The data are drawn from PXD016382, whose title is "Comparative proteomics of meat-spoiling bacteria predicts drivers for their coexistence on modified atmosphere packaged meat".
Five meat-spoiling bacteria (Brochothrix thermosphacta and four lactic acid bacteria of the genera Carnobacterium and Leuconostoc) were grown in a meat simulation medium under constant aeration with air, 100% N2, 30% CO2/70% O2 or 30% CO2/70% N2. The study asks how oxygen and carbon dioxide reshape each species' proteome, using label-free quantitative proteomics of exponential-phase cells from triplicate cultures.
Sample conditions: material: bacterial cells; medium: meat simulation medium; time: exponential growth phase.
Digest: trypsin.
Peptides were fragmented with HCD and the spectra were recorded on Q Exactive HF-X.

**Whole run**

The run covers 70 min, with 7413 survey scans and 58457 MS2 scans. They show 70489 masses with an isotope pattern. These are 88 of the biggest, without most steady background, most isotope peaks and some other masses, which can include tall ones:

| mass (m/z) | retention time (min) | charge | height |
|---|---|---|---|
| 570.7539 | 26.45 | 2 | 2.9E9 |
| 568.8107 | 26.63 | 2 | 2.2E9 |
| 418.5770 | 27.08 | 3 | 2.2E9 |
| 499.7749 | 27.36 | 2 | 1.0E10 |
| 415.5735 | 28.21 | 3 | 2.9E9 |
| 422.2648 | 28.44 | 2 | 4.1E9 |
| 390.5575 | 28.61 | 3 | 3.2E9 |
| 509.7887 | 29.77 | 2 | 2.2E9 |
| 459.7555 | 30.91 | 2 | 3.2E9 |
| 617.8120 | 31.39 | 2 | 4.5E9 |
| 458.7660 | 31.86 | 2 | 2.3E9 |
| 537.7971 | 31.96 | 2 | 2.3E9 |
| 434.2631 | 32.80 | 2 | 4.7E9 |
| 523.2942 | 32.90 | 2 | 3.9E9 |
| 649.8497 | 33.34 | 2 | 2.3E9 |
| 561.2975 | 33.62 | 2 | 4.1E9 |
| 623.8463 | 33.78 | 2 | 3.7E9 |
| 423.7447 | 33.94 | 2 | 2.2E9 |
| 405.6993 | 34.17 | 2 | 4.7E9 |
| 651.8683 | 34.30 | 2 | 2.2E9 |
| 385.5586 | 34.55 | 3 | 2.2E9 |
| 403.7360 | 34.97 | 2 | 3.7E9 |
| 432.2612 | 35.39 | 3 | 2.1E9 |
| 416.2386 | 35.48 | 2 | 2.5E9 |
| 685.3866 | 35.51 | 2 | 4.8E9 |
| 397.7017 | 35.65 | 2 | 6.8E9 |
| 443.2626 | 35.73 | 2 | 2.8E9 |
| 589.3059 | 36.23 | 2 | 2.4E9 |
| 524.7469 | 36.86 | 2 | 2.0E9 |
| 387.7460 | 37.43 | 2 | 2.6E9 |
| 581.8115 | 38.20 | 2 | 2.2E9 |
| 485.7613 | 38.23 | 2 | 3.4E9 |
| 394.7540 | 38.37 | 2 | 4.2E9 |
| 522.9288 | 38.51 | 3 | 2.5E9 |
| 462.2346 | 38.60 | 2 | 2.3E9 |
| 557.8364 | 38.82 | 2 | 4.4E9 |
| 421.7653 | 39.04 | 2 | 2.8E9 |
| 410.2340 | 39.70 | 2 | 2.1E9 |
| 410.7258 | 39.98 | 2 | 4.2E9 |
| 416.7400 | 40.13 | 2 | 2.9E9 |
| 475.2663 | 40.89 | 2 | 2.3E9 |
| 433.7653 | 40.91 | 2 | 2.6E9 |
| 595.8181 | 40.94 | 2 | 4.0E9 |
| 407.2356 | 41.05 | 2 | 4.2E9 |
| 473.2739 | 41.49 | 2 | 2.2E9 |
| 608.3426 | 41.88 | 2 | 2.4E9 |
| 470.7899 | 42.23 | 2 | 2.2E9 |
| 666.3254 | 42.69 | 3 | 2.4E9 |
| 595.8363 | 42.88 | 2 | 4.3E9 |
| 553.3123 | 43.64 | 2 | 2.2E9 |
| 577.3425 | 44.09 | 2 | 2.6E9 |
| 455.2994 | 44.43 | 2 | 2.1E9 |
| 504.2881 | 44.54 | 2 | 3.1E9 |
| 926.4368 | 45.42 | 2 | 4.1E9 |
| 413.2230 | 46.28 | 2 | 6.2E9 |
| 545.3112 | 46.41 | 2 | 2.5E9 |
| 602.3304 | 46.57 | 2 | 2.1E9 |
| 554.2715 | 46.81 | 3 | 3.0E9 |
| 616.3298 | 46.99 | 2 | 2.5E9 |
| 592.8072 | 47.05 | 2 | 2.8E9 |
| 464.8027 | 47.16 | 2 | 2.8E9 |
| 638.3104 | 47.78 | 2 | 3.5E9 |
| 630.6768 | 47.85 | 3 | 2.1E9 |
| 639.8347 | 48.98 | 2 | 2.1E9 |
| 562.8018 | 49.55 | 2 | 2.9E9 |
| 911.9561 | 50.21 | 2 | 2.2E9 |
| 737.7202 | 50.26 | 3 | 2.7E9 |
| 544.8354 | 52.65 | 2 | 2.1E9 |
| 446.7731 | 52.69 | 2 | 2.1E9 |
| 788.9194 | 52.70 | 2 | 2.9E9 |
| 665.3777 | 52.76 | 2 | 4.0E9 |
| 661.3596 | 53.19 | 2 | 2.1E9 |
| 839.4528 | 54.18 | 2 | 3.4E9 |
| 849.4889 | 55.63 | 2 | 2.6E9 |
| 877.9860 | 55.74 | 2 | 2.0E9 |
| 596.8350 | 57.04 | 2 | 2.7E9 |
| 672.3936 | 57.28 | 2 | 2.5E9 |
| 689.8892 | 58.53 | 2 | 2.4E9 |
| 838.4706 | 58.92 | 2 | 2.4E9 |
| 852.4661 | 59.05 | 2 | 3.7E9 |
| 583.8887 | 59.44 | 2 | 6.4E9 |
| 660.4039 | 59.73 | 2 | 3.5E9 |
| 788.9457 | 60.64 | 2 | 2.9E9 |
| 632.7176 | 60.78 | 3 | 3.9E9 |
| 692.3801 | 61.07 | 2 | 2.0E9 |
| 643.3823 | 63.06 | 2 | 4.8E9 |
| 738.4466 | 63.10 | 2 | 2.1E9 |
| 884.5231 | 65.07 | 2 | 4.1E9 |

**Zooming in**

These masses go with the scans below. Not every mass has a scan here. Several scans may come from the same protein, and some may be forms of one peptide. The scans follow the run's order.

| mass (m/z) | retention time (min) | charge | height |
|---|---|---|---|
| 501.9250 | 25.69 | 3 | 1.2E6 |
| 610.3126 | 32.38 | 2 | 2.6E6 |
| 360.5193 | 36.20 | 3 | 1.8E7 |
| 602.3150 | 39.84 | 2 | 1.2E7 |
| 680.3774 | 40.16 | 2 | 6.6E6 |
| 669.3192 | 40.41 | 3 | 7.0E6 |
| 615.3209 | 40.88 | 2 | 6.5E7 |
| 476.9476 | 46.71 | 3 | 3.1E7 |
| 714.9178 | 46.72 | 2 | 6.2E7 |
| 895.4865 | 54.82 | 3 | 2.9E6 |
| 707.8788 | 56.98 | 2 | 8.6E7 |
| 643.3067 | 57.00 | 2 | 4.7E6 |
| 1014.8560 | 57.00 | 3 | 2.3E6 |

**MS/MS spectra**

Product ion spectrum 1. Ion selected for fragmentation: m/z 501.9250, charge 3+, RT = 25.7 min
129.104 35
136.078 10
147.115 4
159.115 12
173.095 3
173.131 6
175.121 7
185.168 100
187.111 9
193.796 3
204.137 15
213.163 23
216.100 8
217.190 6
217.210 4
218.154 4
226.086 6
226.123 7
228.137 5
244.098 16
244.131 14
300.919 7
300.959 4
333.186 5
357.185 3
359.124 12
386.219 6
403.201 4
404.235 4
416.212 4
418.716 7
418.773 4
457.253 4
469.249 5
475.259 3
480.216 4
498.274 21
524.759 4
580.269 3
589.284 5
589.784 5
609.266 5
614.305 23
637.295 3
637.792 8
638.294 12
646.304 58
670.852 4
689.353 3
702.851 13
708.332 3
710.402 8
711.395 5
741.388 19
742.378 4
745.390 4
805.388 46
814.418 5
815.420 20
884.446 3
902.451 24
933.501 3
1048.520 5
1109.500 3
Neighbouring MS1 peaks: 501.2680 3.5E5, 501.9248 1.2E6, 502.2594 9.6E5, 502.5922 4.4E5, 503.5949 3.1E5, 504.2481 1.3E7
First choice: VINEDKPVEM[+15.9949]EGK
Confidence in the match: 0.99
Alternatives: none in contention
Annotated peaks: 147.115 y(1) | 204.137 y(2) | 333.186 y(3) | 480.216 y(4) | 609.266 y(5) | 708.332 y(6) | 805.388 y(7) | 403.201 y(7)^2+ | 1048.520 y(9) | 524.759 y(9)^2+ | 589.284 y(10)^2+ | 646.304 y(11)^2+ | 702.851 y(12)^2+ | 213.163 b(2) | 129.104 y(1)-H2O | 187.111 y(2)-NH3 | 741.388 y(7)-CH4SO | 580.269 y(10)-H2O^2+ | 614.305 y(11)-CH4SO^2+ | 637.295 y(11)-H2O^2+ | 637.792 y(11)-NH3^2+ | 670.852 y(12)-CH4SO^2+ | 185.168 a(2) | 216.100 int NE-CO | 226.086 int NE-H2O | 228.137 int IN | 244.098 int NE | 244.131 int DK | 357.185 int INE | 359.124 int NED | 589.784 y(10)^2+ isotope | 638.294 y(11)-NH3^2+ isotope

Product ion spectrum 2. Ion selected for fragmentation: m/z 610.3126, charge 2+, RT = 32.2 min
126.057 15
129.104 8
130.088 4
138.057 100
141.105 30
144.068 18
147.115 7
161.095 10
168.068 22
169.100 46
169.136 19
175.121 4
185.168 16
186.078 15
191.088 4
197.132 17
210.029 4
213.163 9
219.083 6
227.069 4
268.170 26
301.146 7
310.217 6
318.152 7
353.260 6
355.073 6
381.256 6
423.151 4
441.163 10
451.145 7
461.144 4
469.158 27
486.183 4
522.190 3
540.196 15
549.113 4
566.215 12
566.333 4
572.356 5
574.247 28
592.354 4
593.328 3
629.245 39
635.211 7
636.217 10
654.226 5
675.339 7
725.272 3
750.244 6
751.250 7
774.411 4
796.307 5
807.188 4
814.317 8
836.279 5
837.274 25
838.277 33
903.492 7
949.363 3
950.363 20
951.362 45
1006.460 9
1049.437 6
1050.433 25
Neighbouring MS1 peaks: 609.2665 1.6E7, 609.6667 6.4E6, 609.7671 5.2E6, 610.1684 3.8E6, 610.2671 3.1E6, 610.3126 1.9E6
First choice: GLM[+15.9949]QVEGDQVK
Confidence in the match: 0.90
Alternatives: none in contention
Annotated peaks: 147.115 y(1) | 675.339 y(6) | 774.411 y(7) | 318.152 b(3) | 130.088 y(1)-NH3

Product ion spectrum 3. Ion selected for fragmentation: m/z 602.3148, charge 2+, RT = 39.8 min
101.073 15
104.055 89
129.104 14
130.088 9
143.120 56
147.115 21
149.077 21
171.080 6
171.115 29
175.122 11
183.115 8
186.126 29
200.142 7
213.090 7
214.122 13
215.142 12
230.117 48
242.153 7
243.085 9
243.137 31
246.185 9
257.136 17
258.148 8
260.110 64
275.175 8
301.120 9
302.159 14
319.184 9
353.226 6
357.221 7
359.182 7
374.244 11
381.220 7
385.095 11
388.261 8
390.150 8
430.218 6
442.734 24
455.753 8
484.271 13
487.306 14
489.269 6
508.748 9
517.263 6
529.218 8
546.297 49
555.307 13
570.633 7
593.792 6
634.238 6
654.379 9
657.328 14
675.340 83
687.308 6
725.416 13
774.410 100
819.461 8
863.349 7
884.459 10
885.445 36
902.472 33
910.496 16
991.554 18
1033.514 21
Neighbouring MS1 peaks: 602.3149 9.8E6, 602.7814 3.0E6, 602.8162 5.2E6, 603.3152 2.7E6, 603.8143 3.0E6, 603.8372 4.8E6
Relative to scan 2, this peptide measures about 16.00 Da lighter. Recurring here: that scan's y(1), y(6) and y(7). Shifted by that mass: that scan's b(3) to 302.159.
First choice: GLMQVEGDQVK
Confidence in the match: 0.99
Alternatives: none in contention
Annotated peaks: 147.115 y(1) | 246.185 y(2) | 374.244 y(3) | 546.297 y(5) | 675.340 y(6) | 774.410 y(7) | 902.472 y(8) | 1033.514 y(9) | 517.263 y(9)^2+ | 171.115 b(2) | 302.159 b(3) | 430.218 b(4) | 129.104 y(1)-H2O | 130.088 y(1)-NH3 | 357.221 y(3)-NH3 | 657.328 y(6)-H2O | 884.459 y(8)-H2O | 885.445 y(8)-NH3 | 442.734 y(8)-H2O^2+ | 508.748 y(9)-NH3^2+ | 143.120 a(2) | 260.110 int MQ | 301.120 int GDQ | 359.182 int MQV | 101.073 Imm-Q | 104.055 Imm-M

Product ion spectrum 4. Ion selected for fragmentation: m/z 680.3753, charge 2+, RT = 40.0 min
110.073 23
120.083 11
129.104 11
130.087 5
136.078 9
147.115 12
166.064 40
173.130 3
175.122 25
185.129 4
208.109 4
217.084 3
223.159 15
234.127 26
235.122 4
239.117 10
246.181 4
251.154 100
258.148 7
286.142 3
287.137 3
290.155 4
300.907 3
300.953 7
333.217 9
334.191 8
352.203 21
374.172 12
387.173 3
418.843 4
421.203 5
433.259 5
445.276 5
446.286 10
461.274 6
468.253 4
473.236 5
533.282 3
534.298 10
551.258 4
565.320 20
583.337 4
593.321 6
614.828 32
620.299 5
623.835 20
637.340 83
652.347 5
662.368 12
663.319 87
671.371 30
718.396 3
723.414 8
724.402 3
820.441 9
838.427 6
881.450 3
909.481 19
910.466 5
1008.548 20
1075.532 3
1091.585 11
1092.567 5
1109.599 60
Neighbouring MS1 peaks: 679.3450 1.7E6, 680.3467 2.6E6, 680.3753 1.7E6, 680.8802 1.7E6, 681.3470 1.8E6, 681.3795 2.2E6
First choice: IHTVADVYQSVK
Confidence in the match: 0.99
Alternatives: none in contention
Annotated peaks: 147.115 y(1) | 333.217 y(3) | 461.274 y(4) | 723.414 y(6) | 909.481 y(8) | 1008.548 y(9) | 1109.599 y(10) | 623.835 y(11)^2+ | 251.154 b(2) | 352.203 b(3) | 637.340 b(6) | 129.104 y(1)-H2O | 130.087 y(1)-NH3 | 1091.585 y(10)-H2O | 1092.567 y(10)-NH3 | 614.828 y(11)-H2O^2+ | 334.191 b(3)-H2O | 433.259 b(4)-H2O | 718.396 b(7)-H2O | 223.159 a(2) | 671.371 parent-H2O^2+ | 239.117 int HT | 286.142 int VAD | 110.073 Imm-H | 136.078 Imm-Y

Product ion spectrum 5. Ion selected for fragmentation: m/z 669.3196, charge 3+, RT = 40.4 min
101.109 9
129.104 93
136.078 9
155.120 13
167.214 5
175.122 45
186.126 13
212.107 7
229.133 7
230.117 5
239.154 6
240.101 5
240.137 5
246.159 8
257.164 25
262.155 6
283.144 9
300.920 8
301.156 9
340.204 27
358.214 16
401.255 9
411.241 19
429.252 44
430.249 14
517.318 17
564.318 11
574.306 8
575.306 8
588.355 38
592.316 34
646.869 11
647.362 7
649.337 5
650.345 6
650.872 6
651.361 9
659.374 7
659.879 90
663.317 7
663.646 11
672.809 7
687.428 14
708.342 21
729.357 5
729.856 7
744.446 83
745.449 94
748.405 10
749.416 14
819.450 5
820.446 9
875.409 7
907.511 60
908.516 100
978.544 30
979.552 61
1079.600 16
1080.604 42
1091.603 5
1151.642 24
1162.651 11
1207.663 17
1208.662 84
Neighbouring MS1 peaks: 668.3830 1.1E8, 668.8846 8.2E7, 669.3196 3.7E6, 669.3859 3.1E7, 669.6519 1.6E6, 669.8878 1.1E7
First choice: QQYEISNFC[+57.0215]KPGYESR
Confidence in the match: 0.90
Alternatives: none in contention
Annotated peaks: 175.122 y(1) | 262.155 y(2) | 708.342 y(6) | 672.809 y(11)^2+ | 729.357 y(12)^2+ | 875.409 y(14)^2+ | 240.101 b(2)-NH3 | 229.133 a(2) | 663.317 parent-H2O^3+ | 663.646 parent-NH3^3+ | 101.109 Imm-K | 136.078 Imm-Y | 729.856 y(12)^2+ isotope
Probably co-isolated: KGATAYGVASALAR (2+), giving 186.126 b(2) | 246.159 y(2) | 257.164 b(3) | 358.214 b(4) | 429.252 b(5) | 517.318 y(5) | 588.355 y(6) | 592.316 b(6) | 649.337 b(7) | 687.428 y(7) | 744.446 y(8) | 748.405 b(8) | 819.450 b(9) | 907.511 y(9) | 1079.600 y(11) | 1207.663 y(13)

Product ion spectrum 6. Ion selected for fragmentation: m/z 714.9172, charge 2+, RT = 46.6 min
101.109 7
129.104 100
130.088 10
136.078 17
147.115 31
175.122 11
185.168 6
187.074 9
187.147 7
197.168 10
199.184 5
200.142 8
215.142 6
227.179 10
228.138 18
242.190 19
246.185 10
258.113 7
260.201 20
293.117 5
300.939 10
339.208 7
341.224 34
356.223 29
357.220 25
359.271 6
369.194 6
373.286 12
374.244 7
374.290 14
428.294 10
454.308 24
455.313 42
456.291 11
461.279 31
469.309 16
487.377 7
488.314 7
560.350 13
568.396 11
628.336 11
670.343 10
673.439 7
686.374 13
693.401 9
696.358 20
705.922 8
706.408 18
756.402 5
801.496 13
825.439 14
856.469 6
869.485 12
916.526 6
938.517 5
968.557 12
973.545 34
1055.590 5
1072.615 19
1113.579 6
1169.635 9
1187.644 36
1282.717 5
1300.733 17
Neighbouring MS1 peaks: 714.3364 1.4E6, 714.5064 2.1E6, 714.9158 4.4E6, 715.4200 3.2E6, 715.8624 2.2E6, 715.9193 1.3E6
First choice: KLDVGDQLVSNLK
Confidence in the match: 0.99
Alternatives: none in contention
Annotated peaks: 147.115 y(1) | 260.201 y(2) | 374.244 y(3) | 461.279 y(4) | 560.350 y(5) | 673.439 y(6) | 801.496 y(7) | 916.526 y(8) | 973.545 y(9) | 1072.615 y(10) | 1187.644 y(11) | 1300.733 y(12) | 242.190 b(2) | 357.220 b(3) | 456.291 b(4) | 628.336 b(6) | 756.402 b(7) | 869.485 b(8) | 968.557 b(9) | 1055.590 b(10) | 1169.635 b(11) | 1282.717 b(12) | 129.104 y(1)-H2O | 130.088 y(1)-NH3 | 339.208 b(3)-H2O | 101.109 a(1) | 428.294 a(4) | 706.408 parent-NH3^2+ | 341.224 int QLV

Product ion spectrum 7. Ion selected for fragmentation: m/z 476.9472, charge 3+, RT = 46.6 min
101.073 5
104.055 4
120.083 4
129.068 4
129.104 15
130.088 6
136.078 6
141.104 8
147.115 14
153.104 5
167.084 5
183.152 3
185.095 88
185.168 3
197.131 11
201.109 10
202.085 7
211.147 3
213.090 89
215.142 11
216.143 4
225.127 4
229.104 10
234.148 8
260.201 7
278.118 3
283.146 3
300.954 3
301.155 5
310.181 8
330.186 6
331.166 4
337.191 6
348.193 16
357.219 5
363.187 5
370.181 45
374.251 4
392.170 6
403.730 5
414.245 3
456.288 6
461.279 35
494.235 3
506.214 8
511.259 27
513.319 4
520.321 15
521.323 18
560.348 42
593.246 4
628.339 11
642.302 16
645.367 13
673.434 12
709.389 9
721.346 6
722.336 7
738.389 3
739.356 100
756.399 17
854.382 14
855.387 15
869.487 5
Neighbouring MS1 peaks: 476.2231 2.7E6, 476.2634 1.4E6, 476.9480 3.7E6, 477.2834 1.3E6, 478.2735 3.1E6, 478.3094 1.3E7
The same neutral mass as scan 6, in a different charge state and at about the same time. The peaks in common include scan 6's b(6), b(7), b(8), y(1), y(2), y(4), y(5) and y(6).
First choice: KLDVGDQLVSNLK
Confidence in the match: 0.99
Alternatives: none in contention
Annotated peaks: 147.115 y(1) | 260.201 y(2) | 461.279 y(4) | 560.348 y(5) | 673.434 y(6) | 357.219 b(3) | 456.288 b(4) | 628.339 b(6) | 756.399 b(7) | 869.487 b(8) | 129.104 y(1)-H2O | 130.088 y(1)-NH3 | 738.389 b(7)-H2O | 283.146 int VSN-H2O | 301.155 int VSN | 101.073 Imm-Q

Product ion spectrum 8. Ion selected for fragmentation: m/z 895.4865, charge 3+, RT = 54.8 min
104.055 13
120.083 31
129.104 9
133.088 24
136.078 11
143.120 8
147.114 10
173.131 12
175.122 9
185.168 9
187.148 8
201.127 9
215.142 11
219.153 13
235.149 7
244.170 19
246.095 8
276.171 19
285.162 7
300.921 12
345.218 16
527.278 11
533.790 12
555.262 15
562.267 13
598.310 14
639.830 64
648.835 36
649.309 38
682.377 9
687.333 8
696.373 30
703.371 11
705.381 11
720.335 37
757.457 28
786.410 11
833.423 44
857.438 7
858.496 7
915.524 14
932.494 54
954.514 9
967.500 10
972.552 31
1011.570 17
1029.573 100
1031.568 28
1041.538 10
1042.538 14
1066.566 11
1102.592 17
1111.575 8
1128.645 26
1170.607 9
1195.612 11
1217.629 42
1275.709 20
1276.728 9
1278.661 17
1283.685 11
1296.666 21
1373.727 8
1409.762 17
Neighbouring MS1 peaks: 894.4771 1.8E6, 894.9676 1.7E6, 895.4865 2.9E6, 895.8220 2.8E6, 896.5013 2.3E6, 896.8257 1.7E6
First choice: LEERPVENVETIFVGGGTPTTLTPK
Confidence in the match: 0.99
Alternatives: none in contention
Annotated peaks: 147.114 y(1) | 244.170 y(2) | 345.218 y(3) | 757.457 y(7) | 858.496 y(8) | 915.524 y(9) | 972.552 y(10) | 1029.573 y(11) | 1128.645 y(12) | 1275.709 y(13) | 967.500 b(8) | 1066.566 b(9) | 533.790 b(9)^2+ | 1195.612 b(10) | 598.310 b(10)^2+ | 1296.666 b(11) | 648.835 b(11)^2+ | 1409.762 b(12) | 705.381 b(12)^2+ | 129.104 y(1)-H2O | 1011.570 y(11)-H2O | 1278.661 b(11)-H2O | 639.830 b(11)-H2O^2+ | 696.373 b(12)-H2O^2+ | 215.142 a(2) | 120.083 Imm-F

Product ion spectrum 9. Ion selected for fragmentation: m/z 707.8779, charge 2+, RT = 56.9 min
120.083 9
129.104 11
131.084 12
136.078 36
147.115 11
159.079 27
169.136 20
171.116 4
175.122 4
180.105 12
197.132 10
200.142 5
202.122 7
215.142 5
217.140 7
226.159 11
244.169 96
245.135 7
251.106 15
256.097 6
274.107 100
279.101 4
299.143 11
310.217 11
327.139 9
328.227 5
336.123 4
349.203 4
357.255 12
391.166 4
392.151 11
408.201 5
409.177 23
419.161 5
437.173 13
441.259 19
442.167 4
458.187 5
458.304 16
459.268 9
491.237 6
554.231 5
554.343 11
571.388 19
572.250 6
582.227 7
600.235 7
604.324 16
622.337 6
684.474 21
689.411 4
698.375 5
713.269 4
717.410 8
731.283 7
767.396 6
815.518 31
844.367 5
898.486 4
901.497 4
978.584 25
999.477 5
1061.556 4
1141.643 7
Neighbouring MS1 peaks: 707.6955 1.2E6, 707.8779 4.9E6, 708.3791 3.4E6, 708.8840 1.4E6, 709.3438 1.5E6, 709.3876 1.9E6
First choice: TGDYYMIITIPK
Confidence in the match: 0.99
Alternatives: none in contention
Annotated peaks: 147.115 y(1) | 244.169 y(2) | 357.255 y(3) | 458.304 y(4) | 571.388 y(5) | 684.474 y(6) | 815.518 y(7) | 978.584 y(8) | 1141.643 y(9) | 159.079 b(2) | 274.107 b(3) | 437.173 b(4) | 600.235 b(5) | 731.283 b(6) | 844.367 b(7) | 129.104 y(1)-H2O | 226.159 y(2)-H2O | 256.097 b(3)-H2O | 419.161 b(4)-H2O | 582.227 b(5)-H2O | 713.269 b(6)-H2O | 131.084 a(2) | 409.177 a(4) | 197.132 int IT-H2O | 215.142 int IT | 217.140 int MI-CO | 245.135 int MI | 251.106 int DY-CO | 279.101 int DY | 299.143 int YY-CO | 310.217 int IIT-H2O | 327.139 int YY | 328.227 int IIT | 336.123 int GDY | 408.201 int YMI | 442.167 int DYY | 459.268 int MIIT | 136.078 Imm-Y

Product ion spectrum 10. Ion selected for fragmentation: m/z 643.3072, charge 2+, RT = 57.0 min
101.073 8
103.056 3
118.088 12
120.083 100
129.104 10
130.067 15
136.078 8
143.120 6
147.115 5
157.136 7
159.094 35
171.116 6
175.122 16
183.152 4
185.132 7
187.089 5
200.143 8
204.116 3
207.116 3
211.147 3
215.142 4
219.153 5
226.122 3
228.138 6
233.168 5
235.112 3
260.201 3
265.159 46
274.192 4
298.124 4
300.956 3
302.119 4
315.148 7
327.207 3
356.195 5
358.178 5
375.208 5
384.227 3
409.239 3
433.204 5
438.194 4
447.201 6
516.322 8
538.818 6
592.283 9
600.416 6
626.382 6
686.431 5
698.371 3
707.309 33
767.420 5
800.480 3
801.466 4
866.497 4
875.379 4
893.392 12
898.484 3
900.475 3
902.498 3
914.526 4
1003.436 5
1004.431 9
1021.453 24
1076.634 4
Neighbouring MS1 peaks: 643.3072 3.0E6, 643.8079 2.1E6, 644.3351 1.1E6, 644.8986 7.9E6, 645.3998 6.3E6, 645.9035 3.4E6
First choice: KNDSFDWQFV
Confidence in the match: 0.99
Alternatives: none in contention
Annotated peaks: 118.088 y(1) | 265.159 y(2) | 358.178 b(3) | 592.283 b(5) | 707.309 b(6) | 893.392 b(7) | 447.201 b(7)^2+ | 1021.453 b(8) | 375.208 y(3)-H2O | 226.122 b(2)-NH3 | 875.379 b(7)-H2O | 438.194 b(7)-H2O^2+ | 1003.436 b(8)-H2O | 1004.431 b(8)-NH3 | 207.116 int SF-CO | 235.112 int SF | 302.119 int DW | 315.148 int WQ | 101.073 Imm-Q | 120.083 Imm-F | 159.094 Imm-W

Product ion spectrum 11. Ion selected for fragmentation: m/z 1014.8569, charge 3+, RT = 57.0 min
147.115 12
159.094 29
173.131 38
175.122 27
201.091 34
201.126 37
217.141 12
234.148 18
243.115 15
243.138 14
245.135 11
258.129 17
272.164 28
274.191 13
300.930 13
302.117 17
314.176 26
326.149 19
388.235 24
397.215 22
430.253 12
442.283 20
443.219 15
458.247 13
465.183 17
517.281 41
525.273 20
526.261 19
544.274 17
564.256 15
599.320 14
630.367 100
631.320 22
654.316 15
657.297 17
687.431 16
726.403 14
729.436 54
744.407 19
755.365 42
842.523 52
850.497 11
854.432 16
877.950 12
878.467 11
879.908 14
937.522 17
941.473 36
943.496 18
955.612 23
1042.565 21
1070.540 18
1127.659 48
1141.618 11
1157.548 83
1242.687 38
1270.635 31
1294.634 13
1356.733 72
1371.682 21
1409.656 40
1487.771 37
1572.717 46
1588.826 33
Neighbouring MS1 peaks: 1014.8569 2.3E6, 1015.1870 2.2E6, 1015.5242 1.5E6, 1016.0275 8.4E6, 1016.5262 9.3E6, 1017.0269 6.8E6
First choice: IMTGDLLGTQGATAVNQTISESVTEQYSK
Confidence in the match: 0.99
Alternatives: none in contention
Annotated peaks: 147.115 y(1) | 234.148 y(2) | 397.215 y(3) | 525.273 y(4) | 654.316 y(5) | 755.365 y(6) | 854.432 y(7) | 941.473 y(8) | 1157.548 y(10) | 1270.635 y(11) | 1371.682 y(12) | 245.135 b(2) | 631.320 b(6) | 744.407 b(7) | 726.403 b(7)-H2O | 1070.540 b(11)-NH3 | 217.141 a(2) | 272.164 int LGT

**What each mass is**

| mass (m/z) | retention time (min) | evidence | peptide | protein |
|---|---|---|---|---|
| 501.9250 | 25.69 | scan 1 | VINEDKPVEM[+15.9949]EGK | DUF3533 domain-containing protein (A0A291C051) |
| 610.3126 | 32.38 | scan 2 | GLM[+15.9949]QVEGDQVK | hemN |
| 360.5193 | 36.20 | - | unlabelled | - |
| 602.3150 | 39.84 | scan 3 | GLMQVEGDQVK | hemN |
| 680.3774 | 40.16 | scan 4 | IHTVADVYQSVK | hemN |
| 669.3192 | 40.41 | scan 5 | QQYEISNFC[+57.0215]KPGYESR | hemN |
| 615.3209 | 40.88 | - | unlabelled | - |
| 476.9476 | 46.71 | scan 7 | KLDVGDQLVSNLK | DUF3533 domain-containing protein (A0A291C051) |
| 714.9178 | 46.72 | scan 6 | KLDVGDQLVSNLK | DUF3533 domain-containing protein (A0A291C051) |
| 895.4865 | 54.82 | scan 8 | LEERPVENVETIFVGGGTPTTLTPK | hemN |
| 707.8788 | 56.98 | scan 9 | TGDYYMIITIPK | DUF3533 domain-containing protein (A0A291C051) |
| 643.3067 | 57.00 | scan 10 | KNDSFDWQFV | DUF3533 domain-containing protein (A0A291C051) |
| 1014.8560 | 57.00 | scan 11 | IMTGDLLGTQGATAVNQTISESVTEQYSK | DUF3533 domain-containing protein (A0A291C051) |

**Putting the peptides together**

- Scans 1, 6, 7, 9, 10 and 11: 5 peptides of DUF3533 domain-containing protein (CNY62_10270, A0A291C051). These scans cover residues 54-89, 101-112 and 140-168 of its 939 residues.
- Scans 2, 3, 4, 5 and 8: 4 peptides of Heme chaperone HemW (hemN, A0A1D2LDX4). These scans cover residues 45-69, 134-145, 233-248 and 349-359 of its 379 residues.